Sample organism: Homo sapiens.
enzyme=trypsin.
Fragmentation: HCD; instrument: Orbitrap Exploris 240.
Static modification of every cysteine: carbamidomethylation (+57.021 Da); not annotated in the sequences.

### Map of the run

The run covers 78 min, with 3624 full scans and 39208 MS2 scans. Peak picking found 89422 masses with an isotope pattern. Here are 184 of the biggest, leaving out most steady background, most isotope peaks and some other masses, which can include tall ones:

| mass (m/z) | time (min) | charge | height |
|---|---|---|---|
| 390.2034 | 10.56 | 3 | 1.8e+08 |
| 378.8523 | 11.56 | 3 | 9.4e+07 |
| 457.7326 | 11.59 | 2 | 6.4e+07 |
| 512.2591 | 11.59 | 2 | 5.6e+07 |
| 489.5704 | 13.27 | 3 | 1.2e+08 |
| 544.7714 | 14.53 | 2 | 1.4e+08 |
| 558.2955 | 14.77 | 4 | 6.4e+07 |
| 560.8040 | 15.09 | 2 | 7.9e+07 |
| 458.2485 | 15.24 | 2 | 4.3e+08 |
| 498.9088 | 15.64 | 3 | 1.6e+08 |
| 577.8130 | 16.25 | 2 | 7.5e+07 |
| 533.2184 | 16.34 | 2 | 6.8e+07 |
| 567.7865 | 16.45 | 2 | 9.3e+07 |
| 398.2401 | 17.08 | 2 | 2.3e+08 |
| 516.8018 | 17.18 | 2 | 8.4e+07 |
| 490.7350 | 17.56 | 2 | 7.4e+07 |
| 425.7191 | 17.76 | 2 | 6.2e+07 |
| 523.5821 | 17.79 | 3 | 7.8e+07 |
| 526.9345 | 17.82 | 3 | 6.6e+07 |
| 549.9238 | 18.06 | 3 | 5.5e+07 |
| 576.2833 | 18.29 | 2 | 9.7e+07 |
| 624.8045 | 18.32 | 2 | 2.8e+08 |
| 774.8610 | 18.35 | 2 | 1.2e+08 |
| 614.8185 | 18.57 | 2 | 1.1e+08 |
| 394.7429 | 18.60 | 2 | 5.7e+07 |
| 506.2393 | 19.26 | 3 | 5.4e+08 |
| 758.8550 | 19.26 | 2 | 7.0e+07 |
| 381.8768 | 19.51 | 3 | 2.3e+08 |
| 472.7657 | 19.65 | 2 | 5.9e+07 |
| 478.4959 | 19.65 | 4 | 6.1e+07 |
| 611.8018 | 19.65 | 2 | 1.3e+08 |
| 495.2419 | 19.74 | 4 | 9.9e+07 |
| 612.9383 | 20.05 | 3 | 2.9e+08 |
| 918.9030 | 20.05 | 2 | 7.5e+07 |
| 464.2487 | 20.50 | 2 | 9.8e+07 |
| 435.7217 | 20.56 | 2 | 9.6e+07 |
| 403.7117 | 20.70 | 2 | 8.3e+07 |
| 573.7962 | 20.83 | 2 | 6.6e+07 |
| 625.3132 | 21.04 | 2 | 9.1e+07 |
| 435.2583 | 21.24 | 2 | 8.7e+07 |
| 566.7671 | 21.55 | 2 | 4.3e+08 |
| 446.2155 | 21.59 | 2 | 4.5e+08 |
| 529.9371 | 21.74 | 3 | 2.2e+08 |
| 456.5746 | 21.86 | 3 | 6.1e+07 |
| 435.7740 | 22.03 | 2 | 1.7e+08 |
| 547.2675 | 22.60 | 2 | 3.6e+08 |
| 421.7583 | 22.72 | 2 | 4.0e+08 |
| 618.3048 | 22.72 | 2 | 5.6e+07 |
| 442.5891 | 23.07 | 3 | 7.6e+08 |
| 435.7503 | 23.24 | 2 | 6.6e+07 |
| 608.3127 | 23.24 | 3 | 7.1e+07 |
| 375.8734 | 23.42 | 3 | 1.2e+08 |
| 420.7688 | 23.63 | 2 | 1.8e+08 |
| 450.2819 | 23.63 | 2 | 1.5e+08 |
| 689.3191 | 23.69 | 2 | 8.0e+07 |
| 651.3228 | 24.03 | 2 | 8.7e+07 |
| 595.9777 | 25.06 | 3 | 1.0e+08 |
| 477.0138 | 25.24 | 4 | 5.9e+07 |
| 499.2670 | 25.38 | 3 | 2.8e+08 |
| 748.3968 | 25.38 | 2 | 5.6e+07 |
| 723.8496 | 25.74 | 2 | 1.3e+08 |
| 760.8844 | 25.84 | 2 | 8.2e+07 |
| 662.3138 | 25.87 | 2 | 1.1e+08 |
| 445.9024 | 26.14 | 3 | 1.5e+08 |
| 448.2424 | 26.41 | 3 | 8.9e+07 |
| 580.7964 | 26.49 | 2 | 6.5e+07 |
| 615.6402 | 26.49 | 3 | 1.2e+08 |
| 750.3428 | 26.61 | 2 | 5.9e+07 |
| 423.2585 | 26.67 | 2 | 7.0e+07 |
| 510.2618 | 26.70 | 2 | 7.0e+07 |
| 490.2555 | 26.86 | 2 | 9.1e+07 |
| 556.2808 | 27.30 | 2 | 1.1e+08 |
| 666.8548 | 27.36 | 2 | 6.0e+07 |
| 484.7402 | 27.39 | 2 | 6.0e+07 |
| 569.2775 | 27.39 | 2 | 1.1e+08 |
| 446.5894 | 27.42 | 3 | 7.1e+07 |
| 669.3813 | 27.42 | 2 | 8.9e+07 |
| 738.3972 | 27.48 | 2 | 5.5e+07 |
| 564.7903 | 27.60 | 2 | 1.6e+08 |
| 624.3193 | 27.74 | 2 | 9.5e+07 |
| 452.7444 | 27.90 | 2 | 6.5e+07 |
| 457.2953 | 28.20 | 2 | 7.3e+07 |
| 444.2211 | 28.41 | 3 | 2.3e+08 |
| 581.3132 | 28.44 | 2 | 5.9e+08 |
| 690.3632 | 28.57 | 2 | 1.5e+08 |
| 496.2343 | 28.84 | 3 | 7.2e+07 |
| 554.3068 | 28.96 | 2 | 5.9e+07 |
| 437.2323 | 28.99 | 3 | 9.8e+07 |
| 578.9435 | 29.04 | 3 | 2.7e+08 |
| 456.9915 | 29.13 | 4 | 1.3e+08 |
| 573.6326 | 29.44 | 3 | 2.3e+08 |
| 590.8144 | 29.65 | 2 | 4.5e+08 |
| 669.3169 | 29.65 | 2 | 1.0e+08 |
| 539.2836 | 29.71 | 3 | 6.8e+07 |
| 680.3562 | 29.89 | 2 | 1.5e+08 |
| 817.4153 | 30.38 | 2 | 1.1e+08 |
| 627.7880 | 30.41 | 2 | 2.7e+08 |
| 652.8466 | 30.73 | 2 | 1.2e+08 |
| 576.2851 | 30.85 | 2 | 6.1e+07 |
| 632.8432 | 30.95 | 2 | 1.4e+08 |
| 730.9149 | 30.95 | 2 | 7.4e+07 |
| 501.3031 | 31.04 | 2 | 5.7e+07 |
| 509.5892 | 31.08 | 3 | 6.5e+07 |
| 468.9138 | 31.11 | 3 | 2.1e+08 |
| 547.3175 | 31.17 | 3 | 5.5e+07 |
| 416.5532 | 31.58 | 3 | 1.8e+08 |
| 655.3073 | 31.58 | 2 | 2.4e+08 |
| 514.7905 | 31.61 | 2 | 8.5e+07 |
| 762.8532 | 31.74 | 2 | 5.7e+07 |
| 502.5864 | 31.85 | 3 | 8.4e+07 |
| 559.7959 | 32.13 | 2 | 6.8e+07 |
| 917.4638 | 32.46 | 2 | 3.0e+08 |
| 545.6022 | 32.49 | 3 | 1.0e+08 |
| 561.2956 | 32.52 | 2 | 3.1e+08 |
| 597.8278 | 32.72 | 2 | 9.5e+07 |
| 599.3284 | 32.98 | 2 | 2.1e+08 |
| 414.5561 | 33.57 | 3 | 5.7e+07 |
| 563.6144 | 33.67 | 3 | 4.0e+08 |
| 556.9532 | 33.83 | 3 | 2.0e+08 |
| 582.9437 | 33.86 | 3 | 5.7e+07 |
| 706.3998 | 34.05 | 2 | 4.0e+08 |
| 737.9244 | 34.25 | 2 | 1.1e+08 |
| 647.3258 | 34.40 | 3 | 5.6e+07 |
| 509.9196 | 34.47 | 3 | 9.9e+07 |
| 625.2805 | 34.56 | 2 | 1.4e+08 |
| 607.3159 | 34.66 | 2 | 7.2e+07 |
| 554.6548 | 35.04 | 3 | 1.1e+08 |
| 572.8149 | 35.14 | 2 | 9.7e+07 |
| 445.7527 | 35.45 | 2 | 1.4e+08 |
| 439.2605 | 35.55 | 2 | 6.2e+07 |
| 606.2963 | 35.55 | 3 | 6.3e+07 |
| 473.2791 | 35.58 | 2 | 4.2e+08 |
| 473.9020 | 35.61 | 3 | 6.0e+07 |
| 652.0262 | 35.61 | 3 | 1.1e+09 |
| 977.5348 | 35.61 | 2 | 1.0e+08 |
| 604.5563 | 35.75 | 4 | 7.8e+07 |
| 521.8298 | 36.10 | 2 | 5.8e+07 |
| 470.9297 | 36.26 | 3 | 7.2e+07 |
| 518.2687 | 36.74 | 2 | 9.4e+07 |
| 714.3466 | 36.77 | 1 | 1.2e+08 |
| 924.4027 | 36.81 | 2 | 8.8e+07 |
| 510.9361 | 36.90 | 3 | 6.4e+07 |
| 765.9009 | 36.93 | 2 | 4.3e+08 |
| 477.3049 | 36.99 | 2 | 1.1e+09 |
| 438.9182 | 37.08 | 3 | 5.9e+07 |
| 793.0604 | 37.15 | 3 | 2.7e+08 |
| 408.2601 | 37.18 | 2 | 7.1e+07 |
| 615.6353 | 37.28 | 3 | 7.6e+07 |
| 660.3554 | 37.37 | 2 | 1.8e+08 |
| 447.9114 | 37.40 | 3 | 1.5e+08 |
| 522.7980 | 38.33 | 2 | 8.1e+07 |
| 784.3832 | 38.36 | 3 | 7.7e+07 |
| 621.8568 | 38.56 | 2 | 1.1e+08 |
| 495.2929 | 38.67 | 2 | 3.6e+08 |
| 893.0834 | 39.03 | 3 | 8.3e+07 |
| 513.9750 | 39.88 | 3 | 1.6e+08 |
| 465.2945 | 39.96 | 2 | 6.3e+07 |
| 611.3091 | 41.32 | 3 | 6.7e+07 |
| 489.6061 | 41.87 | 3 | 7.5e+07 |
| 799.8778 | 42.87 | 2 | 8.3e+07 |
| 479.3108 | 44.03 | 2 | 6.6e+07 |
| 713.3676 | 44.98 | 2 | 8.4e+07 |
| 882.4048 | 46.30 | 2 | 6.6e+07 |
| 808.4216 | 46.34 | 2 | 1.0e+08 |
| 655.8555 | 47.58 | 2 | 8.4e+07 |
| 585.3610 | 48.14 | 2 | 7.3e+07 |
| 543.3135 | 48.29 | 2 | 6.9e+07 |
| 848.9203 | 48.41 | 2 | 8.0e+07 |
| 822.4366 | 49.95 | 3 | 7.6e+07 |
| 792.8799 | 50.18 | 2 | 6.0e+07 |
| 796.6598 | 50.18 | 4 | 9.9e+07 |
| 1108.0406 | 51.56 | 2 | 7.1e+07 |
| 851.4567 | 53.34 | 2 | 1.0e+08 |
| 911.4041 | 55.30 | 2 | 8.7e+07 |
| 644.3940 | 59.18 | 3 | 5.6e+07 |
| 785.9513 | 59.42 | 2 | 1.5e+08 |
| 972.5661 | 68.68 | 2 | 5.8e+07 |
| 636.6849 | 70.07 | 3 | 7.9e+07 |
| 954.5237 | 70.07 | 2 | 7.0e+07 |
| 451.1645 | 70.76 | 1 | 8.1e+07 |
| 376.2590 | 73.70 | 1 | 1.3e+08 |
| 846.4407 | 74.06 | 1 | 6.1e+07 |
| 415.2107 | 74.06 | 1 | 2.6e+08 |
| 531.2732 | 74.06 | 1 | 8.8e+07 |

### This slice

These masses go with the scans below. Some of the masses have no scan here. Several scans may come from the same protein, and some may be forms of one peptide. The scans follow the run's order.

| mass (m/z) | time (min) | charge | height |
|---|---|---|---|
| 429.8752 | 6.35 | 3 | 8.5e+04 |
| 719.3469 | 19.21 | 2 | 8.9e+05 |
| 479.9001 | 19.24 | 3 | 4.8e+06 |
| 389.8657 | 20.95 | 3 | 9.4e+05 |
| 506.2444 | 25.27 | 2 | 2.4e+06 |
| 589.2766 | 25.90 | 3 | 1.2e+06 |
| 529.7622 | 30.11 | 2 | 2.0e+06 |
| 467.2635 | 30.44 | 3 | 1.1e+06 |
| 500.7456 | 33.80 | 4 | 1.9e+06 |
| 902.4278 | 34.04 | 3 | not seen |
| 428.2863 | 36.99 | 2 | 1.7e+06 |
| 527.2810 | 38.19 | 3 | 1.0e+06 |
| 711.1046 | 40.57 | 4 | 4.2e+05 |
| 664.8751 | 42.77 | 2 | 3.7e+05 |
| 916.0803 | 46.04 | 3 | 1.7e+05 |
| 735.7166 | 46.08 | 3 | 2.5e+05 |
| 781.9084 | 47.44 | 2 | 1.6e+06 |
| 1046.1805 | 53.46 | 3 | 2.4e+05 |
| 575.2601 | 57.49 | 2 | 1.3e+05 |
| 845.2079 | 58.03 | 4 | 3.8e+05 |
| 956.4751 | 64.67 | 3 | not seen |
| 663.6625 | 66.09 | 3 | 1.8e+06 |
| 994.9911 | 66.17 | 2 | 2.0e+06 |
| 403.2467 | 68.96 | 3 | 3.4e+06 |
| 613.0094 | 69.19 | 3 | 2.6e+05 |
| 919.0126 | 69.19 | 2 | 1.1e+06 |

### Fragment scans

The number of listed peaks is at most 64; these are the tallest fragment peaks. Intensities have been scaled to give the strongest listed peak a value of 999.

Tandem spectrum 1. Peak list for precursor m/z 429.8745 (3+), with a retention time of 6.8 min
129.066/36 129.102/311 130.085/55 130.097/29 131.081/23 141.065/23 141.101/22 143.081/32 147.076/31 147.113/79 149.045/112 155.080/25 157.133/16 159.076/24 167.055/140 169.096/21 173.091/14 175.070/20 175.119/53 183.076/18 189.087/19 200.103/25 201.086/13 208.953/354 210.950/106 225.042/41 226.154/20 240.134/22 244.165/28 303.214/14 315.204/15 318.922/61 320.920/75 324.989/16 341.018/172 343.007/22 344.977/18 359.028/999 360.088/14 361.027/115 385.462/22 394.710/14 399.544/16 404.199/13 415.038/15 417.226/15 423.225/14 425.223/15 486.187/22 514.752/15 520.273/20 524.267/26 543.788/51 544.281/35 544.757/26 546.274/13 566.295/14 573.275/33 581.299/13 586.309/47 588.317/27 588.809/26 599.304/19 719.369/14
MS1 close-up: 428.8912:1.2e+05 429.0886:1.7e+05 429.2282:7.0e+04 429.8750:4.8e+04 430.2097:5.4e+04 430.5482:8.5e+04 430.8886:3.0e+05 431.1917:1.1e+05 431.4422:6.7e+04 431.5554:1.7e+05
Explained peaks: 129.102 = y1-H2O | 130.085 = y1-NH3 | 143.081 = b2 | 147.113 = y1 | 200.103 = b3 | 226.154 = y2-H2O | 244.165 = y2 | 394.710 = y6++ | 544.757 = y9++ | 573.275 = y10++
Best hit: AAGQGDMRQEPK, 90%
From: High mobility group nucleosome-binding domain-containing protein 5 (HMGN5, P82970)

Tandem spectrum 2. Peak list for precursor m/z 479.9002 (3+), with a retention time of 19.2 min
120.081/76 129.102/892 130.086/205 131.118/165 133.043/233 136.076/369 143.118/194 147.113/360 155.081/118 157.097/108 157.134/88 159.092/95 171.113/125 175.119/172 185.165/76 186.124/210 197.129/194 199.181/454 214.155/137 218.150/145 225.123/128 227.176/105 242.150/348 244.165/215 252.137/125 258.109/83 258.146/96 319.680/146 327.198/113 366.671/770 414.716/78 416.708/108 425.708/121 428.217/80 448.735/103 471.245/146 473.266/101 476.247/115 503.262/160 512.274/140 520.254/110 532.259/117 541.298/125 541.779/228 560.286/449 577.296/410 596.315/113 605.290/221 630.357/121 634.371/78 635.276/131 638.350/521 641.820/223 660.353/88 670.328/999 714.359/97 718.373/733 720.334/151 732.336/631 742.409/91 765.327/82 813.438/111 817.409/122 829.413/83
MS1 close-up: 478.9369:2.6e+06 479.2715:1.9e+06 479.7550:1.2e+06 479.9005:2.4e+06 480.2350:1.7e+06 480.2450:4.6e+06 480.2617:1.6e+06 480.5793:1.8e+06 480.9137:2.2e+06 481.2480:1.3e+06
Explained peaks: 129.102 = y1-H2O | 130.086 = y1-NH3 | 133.043 = a1 | 136.076 = Y immonium | 147.113 = y1 | 252.137 = y4++ | 258.146 = y2-NH3 | 503.262 = y4 | 560.286 = y5 | 765.327 = b6
Best hit: CPYKDTLGPMQK, 90%
From: Eukaryotic translation initiation factor 3 subunit G (EIF3G, O75821)

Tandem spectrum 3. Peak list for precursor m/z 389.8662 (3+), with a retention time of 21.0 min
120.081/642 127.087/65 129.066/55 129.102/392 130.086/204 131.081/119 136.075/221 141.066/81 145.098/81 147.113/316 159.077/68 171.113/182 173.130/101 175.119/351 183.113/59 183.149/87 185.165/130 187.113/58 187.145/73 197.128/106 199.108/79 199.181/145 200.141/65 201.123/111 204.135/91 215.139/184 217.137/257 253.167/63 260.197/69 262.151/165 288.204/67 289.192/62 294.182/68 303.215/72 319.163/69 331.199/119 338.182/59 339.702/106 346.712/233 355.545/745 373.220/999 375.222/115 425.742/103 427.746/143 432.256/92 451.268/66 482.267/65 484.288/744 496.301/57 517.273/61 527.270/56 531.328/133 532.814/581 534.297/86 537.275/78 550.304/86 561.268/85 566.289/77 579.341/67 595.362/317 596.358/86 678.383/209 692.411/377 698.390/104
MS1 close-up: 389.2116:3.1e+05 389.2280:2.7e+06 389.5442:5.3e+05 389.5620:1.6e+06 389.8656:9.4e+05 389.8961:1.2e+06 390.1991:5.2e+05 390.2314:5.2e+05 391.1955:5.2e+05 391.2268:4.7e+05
Explained peaks: 120.081 = F immonium | 159.077 = a2 | 175.119 = y1 | 303.215 = y2 | 339.702 = y5++ | 375.222 = y6++ | 425.742 = y7++ | 432.256 = y3 | 482.267 = y8-H2O++ | 531.328 = y4 | 678.383 = y5
Best hit: EGMTAFVEKR, 99%
From: Enoyl-CoA hydratase, mitochondrial (ECHS1, P30084)

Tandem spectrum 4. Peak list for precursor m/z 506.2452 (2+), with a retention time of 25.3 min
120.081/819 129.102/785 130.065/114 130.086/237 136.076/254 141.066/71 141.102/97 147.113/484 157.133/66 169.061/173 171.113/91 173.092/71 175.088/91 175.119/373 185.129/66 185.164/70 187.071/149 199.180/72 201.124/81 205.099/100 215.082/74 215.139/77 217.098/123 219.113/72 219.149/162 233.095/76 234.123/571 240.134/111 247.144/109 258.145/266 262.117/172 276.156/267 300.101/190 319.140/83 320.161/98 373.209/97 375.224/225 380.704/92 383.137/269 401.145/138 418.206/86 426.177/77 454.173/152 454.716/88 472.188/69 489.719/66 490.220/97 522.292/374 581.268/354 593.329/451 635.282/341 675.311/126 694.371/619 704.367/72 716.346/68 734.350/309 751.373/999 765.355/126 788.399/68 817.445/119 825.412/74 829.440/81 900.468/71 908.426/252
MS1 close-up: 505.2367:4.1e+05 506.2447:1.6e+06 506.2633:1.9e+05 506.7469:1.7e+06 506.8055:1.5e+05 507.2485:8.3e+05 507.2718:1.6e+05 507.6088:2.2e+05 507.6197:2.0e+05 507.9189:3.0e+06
Against scan 3, the neutral mass is about 156.10 Da lighter. Shifted by that mass: that scan's y2 to 147.113 (y1 here), y3 to 276.156 (y2 here), y4 to 375.224 (y3 here), y5 to 522.292 (y4 here).
Explained peaks: 120.081 = F immonium | 129.102 = y1-H2O | 130.086 = y1-NH3 | 147.113 = y1 | 169.061 = b2-H2O | 187.071 = b2 | 258.145 = y2-H2O | 276.156 = y2 | 300.101 = b3-H2O | 320.161 = int(TAF) | 375.224 = y3 | 401.145 = b4-H2O | 472.188 = b5-H2O | 522.292 = y4 | 593.329 = y5 | 694.371 = y6 | 825.412 = y7
Best hit: EGMTAFVEK, 99%
From: Enoyl-CoA hydratase, mitochondrial (ECHS1, P30084)

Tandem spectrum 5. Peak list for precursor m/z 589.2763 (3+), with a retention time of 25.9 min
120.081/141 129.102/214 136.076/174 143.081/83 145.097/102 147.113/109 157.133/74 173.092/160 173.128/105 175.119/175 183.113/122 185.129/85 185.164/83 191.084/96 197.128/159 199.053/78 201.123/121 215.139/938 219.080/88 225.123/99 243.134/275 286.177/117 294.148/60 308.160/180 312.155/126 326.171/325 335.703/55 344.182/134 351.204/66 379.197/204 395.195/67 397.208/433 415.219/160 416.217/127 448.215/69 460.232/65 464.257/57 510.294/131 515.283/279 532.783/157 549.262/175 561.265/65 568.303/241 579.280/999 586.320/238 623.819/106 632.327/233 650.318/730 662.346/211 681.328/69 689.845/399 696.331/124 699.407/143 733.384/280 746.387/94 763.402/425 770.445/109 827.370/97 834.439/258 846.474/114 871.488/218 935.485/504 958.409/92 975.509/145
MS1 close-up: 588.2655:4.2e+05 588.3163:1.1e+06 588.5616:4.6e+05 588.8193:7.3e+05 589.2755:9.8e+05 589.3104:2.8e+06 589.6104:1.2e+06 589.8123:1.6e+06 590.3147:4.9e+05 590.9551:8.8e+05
Explained peaks: nothing assigned
Best hit: unassigned

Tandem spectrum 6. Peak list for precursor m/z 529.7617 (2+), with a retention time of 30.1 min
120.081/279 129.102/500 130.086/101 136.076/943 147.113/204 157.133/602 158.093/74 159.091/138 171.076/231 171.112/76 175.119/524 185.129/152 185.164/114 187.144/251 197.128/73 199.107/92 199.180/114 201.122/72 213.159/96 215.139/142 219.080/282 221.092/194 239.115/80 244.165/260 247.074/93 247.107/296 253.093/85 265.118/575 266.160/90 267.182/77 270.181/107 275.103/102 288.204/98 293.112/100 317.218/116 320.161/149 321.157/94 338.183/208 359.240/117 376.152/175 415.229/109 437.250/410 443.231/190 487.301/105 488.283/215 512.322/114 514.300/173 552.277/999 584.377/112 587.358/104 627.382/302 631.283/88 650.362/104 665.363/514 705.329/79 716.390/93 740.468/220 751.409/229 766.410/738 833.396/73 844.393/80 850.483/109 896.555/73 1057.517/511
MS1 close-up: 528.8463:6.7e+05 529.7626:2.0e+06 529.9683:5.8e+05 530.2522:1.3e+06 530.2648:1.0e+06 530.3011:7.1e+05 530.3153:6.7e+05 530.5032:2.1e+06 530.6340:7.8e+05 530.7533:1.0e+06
Explained peaks: 136.076 = Y immonium | 158.093 = y1-NH3 | 175.119 = y1 | 265.118 = a2 | 275.103 = b2-H2O | 293.112 = b2 | 321.157 = y2-NH3 | 338.183 = y2 | 376.152 = b3-H2O | 437.250 = y3 | 552.277 = y4 | 665.363 = y5 | 766.410 = y6
Best hit: EYTLDVYR, 99%
From: Tyrosine--tRNA ligase, cytoplasmic (YARS1, P54577)
Probably co-isolated: TPALVNAAVTYSKPR, charge 3, m/z 529.97; its peaks: 199.107 = b2 | 487.301 = y4 | 650.362 = y5 | 751.409 = y6 | 850.483 = y7

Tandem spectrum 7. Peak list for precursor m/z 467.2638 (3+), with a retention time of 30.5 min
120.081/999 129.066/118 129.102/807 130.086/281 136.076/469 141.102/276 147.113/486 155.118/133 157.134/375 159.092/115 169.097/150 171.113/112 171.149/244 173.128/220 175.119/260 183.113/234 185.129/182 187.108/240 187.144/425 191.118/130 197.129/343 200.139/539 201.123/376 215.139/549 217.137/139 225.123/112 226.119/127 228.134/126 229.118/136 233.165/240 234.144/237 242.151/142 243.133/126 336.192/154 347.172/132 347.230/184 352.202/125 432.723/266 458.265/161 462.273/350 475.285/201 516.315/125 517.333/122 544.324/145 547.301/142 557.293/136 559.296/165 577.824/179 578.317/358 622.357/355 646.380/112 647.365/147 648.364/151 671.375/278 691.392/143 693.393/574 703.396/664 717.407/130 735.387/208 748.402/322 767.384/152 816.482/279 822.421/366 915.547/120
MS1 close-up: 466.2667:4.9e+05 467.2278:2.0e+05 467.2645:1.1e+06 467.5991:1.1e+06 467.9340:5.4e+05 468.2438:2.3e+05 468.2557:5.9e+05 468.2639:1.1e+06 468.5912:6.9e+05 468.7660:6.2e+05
Explained peaks: 129.102 = y1-H2O | 130.086 = y1-NH3 | 147.113 = y1 | 200.139 = a2 | 228.134 = b2 | 352.202 = y6++ | 517.333 = y4 | 577.824 = y10-H2O++ | 578.317 = y10-NH3++ | 646.380 = y5 | 703.396 = y6 | 816.482 = y7 | 915.547 = y8
Best hit: NLQEVLGEEKLK, 99%
From: Tyrosine--tRNA ligase, cytoplasmic (YARS1, P54577)

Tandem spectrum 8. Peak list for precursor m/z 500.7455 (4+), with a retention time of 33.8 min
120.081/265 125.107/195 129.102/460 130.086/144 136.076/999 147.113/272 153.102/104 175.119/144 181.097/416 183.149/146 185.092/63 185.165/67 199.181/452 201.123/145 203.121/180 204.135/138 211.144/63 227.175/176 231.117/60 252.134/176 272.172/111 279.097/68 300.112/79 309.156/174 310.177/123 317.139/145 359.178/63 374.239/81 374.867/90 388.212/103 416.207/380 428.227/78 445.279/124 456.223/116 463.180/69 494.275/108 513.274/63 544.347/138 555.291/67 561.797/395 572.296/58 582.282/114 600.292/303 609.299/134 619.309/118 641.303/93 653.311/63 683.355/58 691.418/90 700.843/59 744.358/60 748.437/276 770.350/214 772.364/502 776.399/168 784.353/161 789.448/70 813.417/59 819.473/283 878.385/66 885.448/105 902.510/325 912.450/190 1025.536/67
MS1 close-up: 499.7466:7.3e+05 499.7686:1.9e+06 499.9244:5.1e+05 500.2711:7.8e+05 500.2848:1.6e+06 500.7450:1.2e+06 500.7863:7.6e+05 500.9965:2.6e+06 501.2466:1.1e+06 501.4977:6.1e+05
Explained peaks: 129.102 = y1-H2O | 130.086 = y1-NH3 | 136.076 = Y immonium | 147.113 = y1 | 300.112 = b2-NH3 | 310.177 = y2 | 317.139 = b2 | 374.867 = y9+++ | 388.212 = a3 | 416.207 = b3 | 463.180 = int(PSYD) | 513.274 = y8++ | 561.797 = y9++ | 572.296 = a5 | 582.282 = b5-H2O | 600.292 = b5 | 619.309 = y10++ | 653.311 = y5 | 700.843 = y11++ | 744.358 = y12++ | 784.353 = y6 | 878.385 = b7 | 912.450 = y7 | 1025.536 = y8
Best hit: CRVPSYDPLKMDEVYK, 99%
From: 5'-nucleotidase (NT5E, P21589)
Probably co-isolated: ILYDFTAR, charge 2, m/z 499.77; its peaks: 175.119 = y1 | 227.175 = b2 | 494.275 = y4 | 609.299 = y5 | 772.364 = y6 | 885.448 = y7

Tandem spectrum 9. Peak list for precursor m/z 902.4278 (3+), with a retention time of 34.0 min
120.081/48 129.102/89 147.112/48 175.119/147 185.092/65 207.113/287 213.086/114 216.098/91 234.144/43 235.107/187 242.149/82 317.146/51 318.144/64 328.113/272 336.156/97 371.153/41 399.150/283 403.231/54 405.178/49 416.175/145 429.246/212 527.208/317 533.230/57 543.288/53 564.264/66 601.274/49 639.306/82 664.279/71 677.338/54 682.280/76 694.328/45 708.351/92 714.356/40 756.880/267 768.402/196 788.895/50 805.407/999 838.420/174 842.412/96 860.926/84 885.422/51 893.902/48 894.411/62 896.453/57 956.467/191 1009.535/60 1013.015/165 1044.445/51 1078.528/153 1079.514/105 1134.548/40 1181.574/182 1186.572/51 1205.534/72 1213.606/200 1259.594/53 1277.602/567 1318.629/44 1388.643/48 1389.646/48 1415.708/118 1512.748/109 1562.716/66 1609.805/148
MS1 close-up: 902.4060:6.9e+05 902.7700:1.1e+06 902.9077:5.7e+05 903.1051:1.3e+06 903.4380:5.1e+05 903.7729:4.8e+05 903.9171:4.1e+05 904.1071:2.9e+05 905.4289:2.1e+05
Explained peaks: nothing assigned
Best hit: no peptide assigned

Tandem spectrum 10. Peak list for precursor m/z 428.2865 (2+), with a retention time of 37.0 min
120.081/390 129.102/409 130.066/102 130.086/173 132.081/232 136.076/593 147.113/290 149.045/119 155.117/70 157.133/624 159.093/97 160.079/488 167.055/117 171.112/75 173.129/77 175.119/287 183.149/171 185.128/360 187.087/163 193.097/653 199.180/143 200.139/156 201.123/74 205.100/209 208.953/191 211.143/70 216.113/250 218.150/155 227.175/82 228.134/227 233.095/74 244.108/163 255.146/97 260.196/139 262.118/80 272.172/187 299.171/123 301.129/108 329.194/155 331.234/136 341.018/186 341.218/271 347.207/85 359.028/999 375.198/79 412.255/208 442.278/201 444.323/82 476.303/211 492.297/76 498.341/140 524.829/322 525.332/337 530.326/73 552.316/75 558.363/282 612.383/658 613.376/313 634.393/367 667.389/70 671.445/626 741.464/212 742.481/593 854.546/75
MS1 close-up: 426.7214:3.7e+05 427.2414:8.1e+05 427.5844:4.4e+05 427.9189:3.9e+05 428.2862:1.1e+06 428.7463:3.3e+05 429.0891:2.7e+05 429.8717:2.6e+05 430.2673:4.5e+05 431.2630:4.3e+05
Explained peaks: 129.102 = y1-H2O | 130.086 = y1-NH3 | 147.113 = y1 | 157.133 = a2 | 185.128 = b2 | 200.139 = y2-H2O | 201.123 = y2-NH3 | 218.150 = y2 | 299.171 = int(AIN) | 331.234 = y3 | 341.218 = int(INL) | 412.255 = b4 | 444.323 = y4 | 558.363 = y5 | 671.445 = y6 | 742.481 = y7
Best hit: LAINLLAK, 99%
From: Epidermal growth factor receptor kinase substrate 8-like protein 2 (EPS8L2, Q9H6S3)

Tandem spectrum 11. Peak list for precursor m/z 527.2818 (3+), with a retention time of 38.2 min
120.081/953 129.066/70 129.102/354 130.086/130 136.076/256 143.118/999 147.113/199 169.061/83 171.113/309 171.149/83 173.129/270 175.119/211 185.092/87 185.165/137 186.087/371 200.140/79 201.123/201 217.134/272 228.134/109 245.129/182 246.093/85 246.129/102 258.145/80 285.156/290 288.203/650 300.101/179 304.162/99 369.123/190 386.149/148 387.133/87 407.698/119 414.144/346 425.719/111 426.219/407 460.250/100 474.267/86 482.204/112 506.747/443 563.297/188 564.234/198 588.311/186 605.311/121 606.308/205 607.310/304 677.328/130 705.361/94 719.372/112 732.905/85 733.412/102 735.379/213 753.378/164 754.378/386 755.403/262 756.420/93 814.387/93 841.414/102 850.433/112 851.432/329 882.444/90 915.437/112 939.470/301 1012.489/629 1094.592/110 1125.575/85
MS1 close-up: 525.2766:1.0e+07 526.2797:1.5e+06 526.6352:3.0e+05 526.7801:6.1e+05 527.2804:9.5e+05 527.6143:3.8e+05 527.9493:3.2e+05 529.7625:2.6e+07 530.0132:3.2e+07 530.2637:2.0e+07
Explained peaks: 143.118 = a2 | 171.113 = b2 | 175.119 = y1 | 200.140 = a3 | 228.134 = b3 | 285.156 = int(GQV) | 304.162 = y2 | 407.698 = y6++ | 506.747 = y8++ | 677.328 = y5 | 705.361 = y12++ | 814.387 = y6 | 915.437 = y7 | 1012.489 = y8 | 1125.575 = y9
Best hit: GIGQVLPTHLMEER, 99%
From: Focal adhesion kinase 1 (PTK2, Q05397)

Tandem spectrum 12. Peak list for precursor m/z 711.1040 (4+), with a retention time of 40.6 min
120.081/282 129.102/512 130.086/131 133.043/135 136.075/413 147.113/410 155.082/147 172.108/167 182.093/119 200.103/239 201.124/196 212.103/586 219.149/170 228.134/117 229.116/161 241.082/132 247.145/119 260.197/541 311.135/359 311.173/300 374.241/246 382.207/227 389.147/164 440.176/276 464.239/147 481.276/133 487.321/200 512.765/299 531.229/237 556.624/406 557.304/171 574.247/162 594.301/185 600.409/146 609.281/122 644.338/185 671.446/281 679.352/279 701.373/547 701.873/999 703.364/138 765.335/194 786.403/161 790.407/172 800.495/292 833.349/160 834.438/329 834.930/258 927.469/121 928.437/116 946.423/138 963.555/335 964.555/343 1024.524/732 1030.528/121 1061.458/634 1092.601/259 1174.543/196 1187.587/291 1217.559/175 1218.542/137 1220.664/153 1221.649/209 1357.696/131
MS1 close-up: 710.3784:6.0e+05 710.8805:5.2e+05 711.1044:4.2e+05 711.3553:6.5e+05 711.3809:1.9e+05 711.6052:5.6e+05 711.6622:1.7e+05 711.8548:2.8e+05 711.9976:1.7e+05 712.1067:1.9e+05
Explained peaks: 129.102 = y1-H2O | 130.086 = y1-NH3 | 133.043 = C(cam) immonium | 136.075 = Y immonium | 147.113 = y1 | 201.124 = a2 | 229.116 = b2 | 260.197 = y2 | 311.173 = int(PNV) | 382.207 = int(PNVA) | 389.147 = b3 | 464.239 = y8++ | 481.276 = int(PNVAV) | 512.765 = y9++ | 531.229 = b9++ | 556.624 = y15+++ | 594.301 = y10++ | 644.338 = int(PNVAVY) | 679.352 = y12++ | 790.407 = y7 | 834.438 = y15++ | 927.469 = y8 | 946.423 = b8 | 1024.524 = y9 | 1061.458 = b9 | 1174.543 = b10 | 1187.587 = y10 | 1357.696 = y12
Best hit: IDCVSKNEDIPNVAVYPHNGMIDLK, 99%
From: Sodium/potassium-transporting ATPase subunit beta-3 (ATP1B3, P54709)
Probably co-isolated: QAQEYEALLNIK, charge 2, m/z 710.38; its peaks: 200.103 = b2 | 374.241 = y3 | 487.321 = y4 | 600.409 = y5 | 671.446 = y6 | 963.555 = y8

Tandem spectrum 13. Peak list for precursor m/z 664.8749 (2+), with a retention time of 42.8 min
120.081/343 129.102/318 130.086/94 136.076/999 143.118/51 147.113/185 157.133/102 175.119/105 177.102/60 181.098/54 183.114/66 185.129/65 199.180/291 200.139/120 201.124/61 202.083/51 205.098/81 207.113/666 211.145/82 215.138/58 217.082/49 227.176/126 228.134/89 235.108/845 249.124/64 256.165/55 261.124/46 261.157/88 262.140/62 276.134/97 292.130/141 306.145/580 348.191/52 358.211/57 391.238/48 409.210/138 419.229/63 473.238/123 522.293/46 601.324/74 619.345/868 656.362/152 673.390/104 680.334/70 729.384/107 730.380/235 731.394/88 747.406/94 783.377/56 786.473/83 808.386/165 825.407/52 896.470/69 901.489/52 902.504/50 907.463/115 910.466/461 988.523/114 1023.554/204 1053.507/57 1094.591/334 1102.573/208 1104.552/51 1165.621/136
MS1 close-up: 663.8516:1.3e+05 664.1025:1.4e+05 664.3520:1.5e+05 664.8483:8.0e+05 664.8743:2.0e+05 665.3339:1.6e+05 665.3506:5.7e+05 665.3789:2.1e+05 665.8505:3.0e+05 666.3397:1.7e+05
Explained peaks: 129.102 = y1-H2O | 130.086 = y1-NH3 | 147.113 = y1 | 199.180 = a2 | 227.176 = b2 | 261.157 = y2 | 656.362 = b6 | 673.390 = y6 | 786.473 = y7 | 825.407 = b8-NH3 | 901.489 = y8 | 988.523 = y9 | 1102.573 = y10 | 1165.621 = b11-NH3
Best hit: LLNSDLGELINK, 99%
From: Focal adhesion kinase 1 (PTK2, Q05397)
Probably co-isolated: YAALYQPLFDK, charge 2, m/z 664.85; its peaks: 235.108 = b2 | 262.140 = y2 | 306.145 = b3 | 409.210 = y3 | 419.229 = b4 | 522.293 = y4 | 619.345 = y5 | 747.406 = y6 | 910.466 = y7 | 1023.554 = y8 | 1094.591 = y9

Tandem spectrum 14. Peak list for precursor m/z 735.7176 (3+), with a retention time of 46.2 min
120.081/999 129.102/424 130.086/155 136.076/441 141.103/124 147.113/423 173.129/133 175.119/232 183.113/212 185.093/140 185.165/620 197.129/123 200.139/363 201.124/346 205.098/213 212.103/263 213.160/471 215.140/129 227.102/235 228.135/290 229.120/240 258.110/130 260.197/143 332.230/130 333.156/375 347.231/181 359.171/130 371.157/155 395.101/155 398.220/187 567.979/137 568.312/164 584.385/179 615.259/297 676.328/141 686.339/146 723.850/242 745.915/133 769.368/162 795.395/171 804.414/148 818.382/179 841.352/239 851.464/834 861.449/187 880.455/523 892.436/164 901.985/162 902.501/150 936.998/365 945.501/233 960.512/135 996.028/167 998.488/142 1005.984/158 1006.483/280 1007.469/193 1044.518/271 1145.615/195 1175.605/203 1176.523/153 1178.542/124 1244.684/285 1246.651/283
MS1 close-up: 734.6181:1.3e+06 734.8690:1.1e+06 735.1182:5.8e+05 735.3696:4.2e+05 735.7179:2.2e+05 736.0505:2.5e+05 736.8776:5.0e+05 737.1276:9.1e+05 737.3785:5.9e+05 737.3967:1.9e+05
Explained peaks: 120.081 = F immonium | 129.102 = y1-H2O | 130.086 = y1-NH3 | 136.076 = Y immonium | 147.113 = y1 | 205.098 = b2 | 260.197 = y2 | 333.156 = b3 | 584.385 = y5 | 795.395 = y13++ | 880.455 = y15++ | 936.998 = y16++
Best hit: FGQLGLNDENDRYVPNLLK, 90%
From: Probable E3 ubiquitin-protein ligase HERC4 (HERC4, Q5GLZ8)

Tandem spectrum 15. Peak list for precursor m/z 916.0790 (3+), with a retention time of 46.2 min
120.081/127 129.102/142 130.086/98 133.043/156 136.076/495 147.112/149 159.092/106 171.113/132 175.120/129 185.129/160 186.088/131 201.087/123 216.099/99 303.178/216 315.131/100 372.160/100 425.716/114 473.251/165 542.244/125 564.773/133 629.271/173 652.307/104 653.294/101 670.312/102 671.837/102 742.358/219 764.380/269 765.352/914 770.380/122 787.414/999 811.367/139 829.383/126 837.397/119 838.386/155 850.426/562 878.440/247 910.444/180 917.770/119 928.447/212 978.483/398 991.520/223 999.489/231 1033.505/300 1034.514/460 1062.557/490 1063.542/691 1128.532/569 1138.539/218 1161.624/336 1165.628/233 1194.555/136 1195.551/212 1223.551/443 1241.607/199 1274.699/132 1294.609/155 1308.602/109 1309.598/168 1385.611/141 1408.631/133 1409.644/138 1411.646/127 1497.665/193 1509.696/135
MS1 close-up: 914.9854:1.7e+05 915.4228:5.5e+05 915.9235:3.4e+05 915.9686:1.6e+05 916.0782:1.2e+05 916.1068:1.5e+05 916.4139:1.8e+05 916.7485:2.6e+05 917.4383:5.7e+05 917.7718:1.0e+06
Explained peaks: 120.081 = F immonium | 133.043 = C(cam) immonium | 175.120 = y1 | 201.087 = b2 | 315.131 = b4 | 425.716 = y8++ | 838.386 = y18-H2O++ | 850.426 = y8 | 978.483 = y10 | 1411.646 = y14
Best hit: (ac)-SAGGPCPAAAGGGPGGASCSVGAPGGVSMFR, 60%
From: Golgi-associated PDZ and coiled-coil motif-containing protein (GOPC, Q9HD26), if the peptide is right

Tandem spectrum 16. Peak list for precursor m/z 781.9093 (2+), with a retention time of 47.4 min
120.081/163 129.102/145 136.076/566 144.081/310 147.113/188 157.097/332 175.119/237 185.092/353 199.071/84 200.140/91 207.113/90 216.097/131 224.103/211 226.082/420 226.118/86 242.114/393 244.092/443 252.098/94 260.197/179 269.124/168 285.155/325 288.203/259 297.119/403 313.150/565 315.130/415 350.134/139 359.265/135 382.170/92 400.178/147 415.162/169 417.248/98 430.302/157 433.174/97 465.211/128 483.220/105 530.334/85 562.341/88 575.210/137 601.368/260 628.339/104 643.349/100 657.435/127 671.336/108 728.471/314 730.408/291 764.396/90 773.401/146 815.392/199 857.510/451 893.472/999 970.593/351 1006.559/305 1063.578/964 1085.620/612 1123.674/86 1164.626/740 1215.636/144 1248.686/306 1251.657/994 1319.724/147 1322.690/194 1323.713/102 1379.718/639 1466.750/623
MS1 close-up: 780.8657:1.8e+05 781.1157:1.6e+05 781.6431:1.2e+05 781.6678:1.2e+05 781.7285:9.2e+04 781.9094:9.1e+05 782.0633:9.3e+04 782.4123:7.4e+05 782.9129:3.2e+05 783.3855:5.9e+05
Explained peaks: 129.102 = y1-H2O | 136.076 = Y immonium | 147.113 = y1 | 216.097 = a2 | 226.082 = b2-H2O | 244.092 = b2 | 260.197 = y2 | 297.119 = b3-H2O | 315.130 = b3 | 350.134 = int(AYD) | 359.265 = y3 | 430.302 = y4 | 575.210 = b5-H2O | 657.435 = y6 | 728.471 = y7 | 773.401 = precursor-NH3++ | 857.510 = y8 | 970.593 = y9 | 1085.620 = y10 | 1248.686 = y11 | 1319.724 = y12
Best hit: ENAYDLEANLAVLK, 99%
From: Eukaryotic translation initiation factor 3 subunit K (EIF3K, Q9UBQ5)

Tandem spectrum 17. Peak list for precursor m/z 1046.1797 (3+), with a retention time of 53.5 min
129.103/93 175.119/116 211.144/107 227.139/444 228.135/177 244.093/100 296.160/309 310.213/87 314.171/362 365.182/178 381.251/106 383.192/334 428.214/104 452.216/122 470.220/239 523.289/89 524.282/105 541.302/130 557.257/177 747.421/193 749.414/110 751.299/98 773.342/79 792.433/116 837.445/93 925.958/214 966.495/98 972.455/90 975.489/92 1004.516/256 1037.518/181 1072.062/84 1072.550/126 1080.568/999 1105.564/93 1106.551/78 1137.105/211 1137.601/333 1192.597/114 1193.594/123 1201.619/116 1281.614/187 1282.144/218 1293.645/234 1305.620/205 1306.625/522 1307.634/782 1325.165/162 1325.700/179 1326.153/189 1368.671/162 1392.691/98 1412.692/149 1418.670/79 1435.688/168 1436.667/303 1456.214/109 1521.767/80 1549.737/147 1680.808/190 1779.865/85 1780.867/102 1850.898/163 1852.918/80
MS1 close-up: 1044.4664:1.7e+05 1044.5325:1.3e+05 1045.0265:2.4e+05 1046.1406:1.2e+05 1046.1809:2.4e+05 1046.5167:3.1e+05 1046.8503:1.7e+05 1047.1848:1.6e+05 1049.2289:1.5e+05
Explained peaks: 129.103 = y1-H2O | 211.144 = int(LP) | 227.139 = b2 | 228.135 = int(QV) | 296.160 = b3-H2O | 310.213 = int(PLV) | 314.171 = b3 | 381.251 = int(PLVA) | 383.192 = b4-H2O | 470.220 = b5-H2O | 557.257 = b6-H2O | 792.433 = y6 | 925.958 = y16++ | 966.495 = y17-H2O++ | 975.489 = y17++ | 1004.516 = y8 | 1072.062 = y19-NH3++ | 1080.568 = y19++ | 1105.564 = y9 | 1137.105 = y20++ | 1137.601 = y20++ isotope | 1192.597 = y10 | 1193.594 = y10 isotope | 1201.619 = y21++ | 1293.645 = y11 | 1325.165 = y23++ | 1368.671 = y24++ | 1392.691 = y12 | 1680.808 = y14 | 1779.865 = y15 | 1780.867 = y15 isotope | 1850.898 = y16
Best hit: (ac)-AISSSSCELPLVAVCQVTSTPDKQQNFK, 99%
From: Deaminated glutathione amidase (NIT1, Q86X76)

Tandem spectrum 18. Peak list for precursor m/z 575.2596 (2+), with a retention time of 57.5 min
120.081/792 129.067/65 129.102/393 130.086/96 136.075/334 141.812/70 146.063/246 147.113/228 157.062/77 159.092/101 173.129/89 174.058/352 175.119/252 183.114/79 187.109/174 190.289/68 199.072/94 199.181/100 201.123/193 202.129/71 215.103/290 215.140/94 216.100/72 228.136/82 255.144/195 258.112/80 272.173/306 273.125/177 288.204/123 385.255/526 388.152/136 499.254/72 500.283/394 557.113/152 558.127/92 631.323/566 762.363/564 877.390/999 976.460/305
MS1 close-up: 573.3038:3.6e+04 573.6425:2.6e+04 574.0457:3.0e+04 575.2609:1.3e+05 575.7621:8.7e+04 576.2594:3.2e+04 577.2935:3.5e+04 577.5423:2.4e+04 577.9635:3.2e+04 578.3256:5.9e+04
Explained peaks: 146.063 = a1 | 174.058 = b1 | 175.119 = y1 | 187.109 = int(VD-CO) | 215.103 = int(VD) | 255.144 = y2-NH3 | 272.173 = y2 | 273.125 = b2 | 385.255 = y3 | 388.152 = b3 | 500.283 = y4 | 631.323 = y5 | 762.363 = y6 | 877.390 = y7 | 976.460 = y8
Best hit: (ac)-MVDMMDLPR, 99%
From: Replication protein A 14 kDa subunit (RPA3, P35244)

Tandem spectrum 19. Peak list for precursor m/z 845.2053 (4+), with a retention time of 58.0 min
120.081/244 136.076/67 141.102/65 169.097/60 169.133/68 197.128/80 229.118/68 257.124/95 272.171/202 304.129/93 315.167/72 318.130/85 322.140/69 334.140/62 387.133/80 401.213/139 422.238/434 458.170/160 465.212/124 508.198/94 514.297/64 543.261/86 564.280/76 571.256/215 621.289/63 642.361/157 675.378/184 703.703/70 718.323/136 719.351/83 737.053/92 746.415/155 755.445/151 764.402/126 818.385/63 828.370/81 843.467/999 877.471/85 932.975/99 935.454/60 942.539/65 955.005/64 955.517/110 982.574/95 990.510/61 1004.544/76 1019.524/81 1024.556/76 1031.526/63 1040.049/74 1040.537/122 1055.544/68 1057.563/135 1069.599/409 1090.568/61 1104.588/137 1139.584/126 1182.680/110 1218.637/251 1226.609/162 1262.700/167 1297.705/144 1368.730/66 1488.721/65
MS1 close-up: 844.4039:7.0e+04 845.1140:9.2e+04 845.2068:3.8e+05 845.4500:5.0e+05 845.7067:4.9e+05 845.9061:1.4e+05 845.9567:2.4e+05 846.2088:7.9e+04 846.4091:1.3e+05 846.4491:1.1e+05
Explained peaks: 120.081 = F immonium | 169.133 = a2 | 197.128 = b2 | 422.238 = y9++ | 675.378 = y7 | 746.415 = y8 | 843.467 = y9 | 942.539 = y10 | 955.005 = b16++ | 1004.544 = b17++ | 1040.537 = y11-NH3 | 1057.563 = y11 | 1104.588 = b19++ | 1218.637 = b21++
Best hit: VPLFIRPEDDDEKQLLVEAIDVPAGTATLGR, 90%
From: Integrin beta-4 (ITGB4, P16144)
Probably co-isolated: TTDFSDFLSIVGCTK, charge 2, m/z 845.91; its peaks: 318.130 = b3 | 465.212 = y4 | 564.280 = y5 | 764.402 = y7 | 1024.556 = y9 | 1139.584 = y10 | 1226.609 = y11

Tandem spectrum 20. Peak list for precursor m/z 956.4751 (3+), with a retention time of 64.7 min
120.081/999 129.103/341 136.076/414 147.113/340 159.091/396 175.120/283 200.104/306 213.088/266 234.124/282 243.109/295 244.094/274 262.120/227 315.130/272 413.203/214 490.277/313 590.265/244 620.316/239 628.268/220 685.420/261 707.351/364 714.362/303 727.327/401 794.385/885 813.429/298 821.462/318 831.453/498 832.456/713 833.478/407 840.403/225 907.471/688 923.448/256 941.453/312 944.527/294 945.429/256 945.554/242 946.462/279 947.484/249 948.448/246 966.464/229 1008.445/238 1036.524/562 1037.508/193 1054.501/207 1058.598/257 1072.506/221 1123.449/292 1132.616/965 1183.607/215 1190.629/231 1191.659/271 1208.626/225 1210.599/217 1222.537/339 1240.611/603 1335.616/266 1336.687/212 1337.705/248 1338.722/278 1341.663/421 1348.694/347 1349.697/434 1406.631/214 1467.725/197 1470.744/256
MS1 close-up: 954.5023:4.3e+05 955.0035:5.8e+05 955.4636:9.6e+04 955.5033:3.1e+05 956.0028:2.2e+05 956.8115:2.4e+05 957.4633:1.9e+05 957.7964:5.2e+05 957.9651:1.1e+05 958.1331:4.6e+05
Explained peaks: 120.081 = F immonium | 175.120 = y1 | 243.109 = b2 | 490.277 = y4 | 821.462 = y7 | 1132.616 = y10 | 1348.694 = y12 | 1349.697 = y12 isotope | 1406.631 = b13
Best hit: NQFQAFTQPATDGLSEPDVFAIAPFR, 90%
From: Uncharacterized protein FLJ45252 (Q6ZSR9)

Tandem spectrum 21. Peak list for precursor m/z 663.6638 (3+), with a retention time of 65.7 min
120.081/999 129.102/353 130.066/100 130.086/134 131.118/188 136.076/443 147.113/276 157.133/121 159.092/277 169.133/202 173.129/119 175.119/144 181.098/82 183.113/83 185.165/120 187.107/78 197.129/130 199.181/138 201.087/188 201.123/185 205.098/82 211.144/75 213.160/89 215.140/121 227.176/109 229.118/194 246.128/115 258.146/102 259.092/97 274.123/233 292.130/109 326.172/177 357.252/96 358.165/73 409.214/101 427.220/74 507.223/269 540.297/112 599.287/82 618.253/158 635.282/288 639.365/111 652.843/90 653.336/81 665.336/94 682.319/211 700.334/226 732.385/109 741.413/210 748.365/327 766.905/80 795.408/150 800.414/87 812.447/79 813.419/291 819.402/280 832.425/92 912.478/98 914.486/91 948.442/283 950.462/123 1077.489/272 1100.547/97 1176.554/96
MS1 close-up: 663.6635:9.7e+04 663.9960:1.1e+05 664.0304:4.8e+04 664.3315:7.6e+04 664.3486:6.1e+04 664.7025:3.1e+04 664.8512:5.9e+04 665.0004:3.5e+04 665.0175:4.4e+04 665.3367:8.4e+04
Explained peaks: 129.102 = y1-H2O | 130.066 = y2-NH3++ | 130.086 = y1-NH3 | 147.113 = y1 | 246.128 = a2 | 258.146 = y2-H2O | 274.123 = b2 | 326.172 = int(PVE) | 427.220 = int(PVET) | 507.223 = y4 | 599.287 = b5 | 618.253 = y5-NH3 | 635.282 = y5 | 682.319 = b6-H2O | 700.334 = b6 | 748.365 = y6 | 795.408 = b7-H2O | 813.419 = b7 | 819.402 = y7 | 912.478 = b8 | 948.442 = y8 | 1077.489 = y9 | 1176.554 = y10
Best hit: ICPVETLVEEAIQCAEK, 99%
From: Enoyl-CoA hydratase, mitochondrial (ECHS1, P30084)

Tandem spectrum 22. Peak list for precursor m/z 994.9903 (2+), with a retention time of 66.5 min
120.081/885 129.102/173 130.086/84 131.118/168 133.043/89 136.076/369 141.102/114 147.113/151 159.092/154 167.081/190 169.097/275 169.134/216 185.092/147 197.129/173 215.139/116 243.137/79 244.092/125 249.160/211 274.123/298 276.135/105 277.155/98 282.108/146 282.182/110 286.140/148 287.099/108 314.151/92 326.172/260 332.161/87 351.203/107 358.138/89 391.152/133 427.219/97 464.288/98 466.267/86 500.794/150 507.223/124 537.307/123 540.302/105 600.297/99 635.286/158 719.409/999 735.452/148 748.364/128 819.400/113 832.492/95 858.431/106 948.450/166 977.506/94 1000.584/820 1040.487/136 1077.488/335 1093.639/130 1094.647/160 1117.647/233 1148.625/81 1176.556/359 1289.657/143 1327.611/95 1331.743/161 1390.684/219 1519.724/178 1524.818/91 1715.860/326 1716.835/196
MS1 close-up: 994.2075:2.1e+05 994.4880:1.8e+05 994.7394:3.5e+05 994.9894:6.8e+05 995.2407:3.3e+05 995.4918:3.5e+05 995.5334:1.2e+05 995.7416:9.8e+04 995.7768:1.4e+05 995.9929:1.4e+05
Same neutral mass as scan 21, at another charge. Shared peaks include scan 21's y1, y4, y5, y6, y7, y8, y9 and y10.
Explained peaks: 129.102 = y1-H2O | 130.086 = y1-NH3 | 133.043 = C(cam) immonium | 147.113 = y1 | 274.123 = b2 | 326.172 = int(PVE) | 427.219 = int(PVET) | 507.223 = y4 | 540.302 = int(PVETL) | 635.286 = y5 | 748.364 = y6 | 819.400 = y7 | 858.431 = y15++ | 948.450 = y8 | 1077.488 = y9 | 1176.556 = y10 | 1289.657 = y11 | 1390.684 = y12 | 1519.724 = y13 | 1715.860 = y15
Best hit: ICPVETLVEEAIQCAEK, 99%
From: Enoyl-CoA hydratase, mitochondrial (ECHS1, P30084)

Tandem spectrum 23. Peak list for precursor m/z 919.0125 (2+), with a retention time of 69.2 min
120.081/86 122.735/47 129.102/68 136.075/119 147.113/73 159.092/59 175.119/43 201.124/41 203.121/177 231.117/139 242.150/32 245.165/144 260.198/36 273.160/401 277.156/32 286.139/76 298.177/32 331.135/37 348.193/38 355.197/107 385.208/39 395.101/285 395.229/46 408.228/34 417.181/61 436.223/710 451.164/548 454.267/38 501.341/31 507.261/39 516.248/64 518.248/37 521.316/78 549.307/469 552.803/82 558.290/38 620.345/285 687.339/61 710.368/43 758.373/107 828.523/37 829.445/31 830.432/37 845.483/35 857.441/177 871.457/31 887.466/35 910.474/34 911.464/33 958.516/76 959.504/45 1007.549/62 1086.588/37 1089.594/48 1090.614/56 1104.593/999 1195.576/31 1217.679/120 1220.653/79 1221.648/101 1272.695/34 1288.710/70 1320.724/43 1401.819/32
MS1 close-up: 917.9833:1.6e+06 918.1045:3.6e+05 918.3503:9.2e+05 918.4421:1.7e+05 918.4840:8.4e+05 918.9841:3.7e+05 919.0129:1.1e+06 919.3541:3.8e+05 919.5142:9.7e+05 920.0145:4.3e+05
Explained peaks: 120.081 = F immonium | 129.102 = y1-H2O | 147.113 = y1 | 260.198 = y2 | 507.261 = y4 | 620.345 = y5 | 1089.594 = b10 | 1217.679 = b11
Best hit: LPPQAFNHIAKLCSLK, 90%
From: F-box/LRR-repeat protein 4 (FBXL4, Q9UKA2)

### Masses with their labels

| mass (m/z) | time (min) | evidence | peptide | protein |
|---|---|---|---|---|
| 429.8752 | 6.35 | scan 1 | AAGQGDMRQEPK | HMGN5 |
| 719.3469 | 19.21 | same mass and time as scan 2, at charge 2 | CPYKDTLGPMQK | EIF3G |
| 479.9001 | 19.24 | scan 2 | CPYKDTLGPMQK | EIF3G |
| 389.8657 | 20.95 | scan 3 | EGMTAFVEKR | ECHS1 |
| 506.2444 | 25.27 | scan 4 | EGMTAFVEK | ECHS1 |
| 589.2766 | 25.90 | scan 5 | no label | - |
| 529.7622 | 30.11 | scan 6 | EYTLDVYR | YARS1 |
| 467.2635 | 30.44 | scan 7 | NLQEVLGEEKLK | YARS1 |
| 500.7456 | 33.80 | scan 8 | CRVPSYDPLKMDEVYK | NT5E |
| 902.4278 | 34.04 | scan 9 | no label | - |
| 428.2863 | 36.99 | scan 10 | LAINLLAK | EPS8L2 |
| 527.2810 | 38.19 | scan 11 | GIGQVLPTHLMEER | PTK2 |
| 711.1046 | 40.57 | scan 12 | IDCVSKNEDIPNVAVYPHNGMIDLK | ATP1B3 |
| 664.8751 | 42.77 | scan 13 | LLNSDLGELINK | PTK2 |
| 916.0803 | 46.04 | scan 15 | (ac)-SAGGPCPAAAGGGPGGASCSVGAPGGVSMFR (uncertain) | GOPC, if the peptide is right |
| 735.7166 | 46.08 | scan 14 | FGQLGLNDENDRYVPNLLK | HERC4 |
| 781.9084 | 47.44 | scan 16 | ENAYDLEANLAVLK | EIF3K |
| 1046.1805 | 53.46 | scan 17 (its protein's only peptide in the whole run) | (ac)-AISSSSCELPLVAVCQVTSTPDKQQNFK | NIT1 (rests on one peptide) |
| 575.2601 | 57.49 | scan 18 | (ac)-MVDMMDLPR | RPA3 |
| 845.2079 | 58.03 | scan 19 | VPLFIRPEDDDEKQLLVEAIDVPAGTATLGR | ITGB4 |
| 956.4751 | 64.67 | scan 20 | NQFQAFTQPATDGLSEPDVFAIAPFR | Uncharacterized protein FLJ45252 (Q6ZSR9) |
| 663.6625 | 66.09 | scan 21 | ICPVETLVEEAIQCAEK | ECHS1 |
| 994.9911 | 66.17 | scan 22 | ICPVETLVEEAIQCAEK | ECHS1 |
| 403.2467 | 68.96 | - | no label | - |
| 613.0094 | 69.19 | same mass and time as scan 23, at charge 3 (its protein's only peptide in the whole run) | LPPQAFNHIAKLCSLK | FBXL4 (rests on one peptide) |
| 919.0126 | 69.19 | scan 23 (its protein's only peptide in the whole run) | LPPQAFNHIAKLCSLK | FBXL4 (rests on one peptide) |

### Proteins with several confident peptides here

- Scans 3, 4, 21 and 22: 3 peptides of Enoyl-CoA hydratase, mitochondrial (ECHS1, P30084). These scans cover residues 212-228 and 274-283 of its 290 residues.
- Scans 6 and 7: 2 peptides of Tyrosine--tRNA ligase, cytoplasmic (YARS1, P54577). These scans cover residues 17-28 and 128-135 of its 528 residues.
- Scans 11 and 13: 2 peptides of Focal adhesion kinase 1 (PTK2, Q05397). These scans cover residues 798-811 and 989-1000 of its 1052 residues.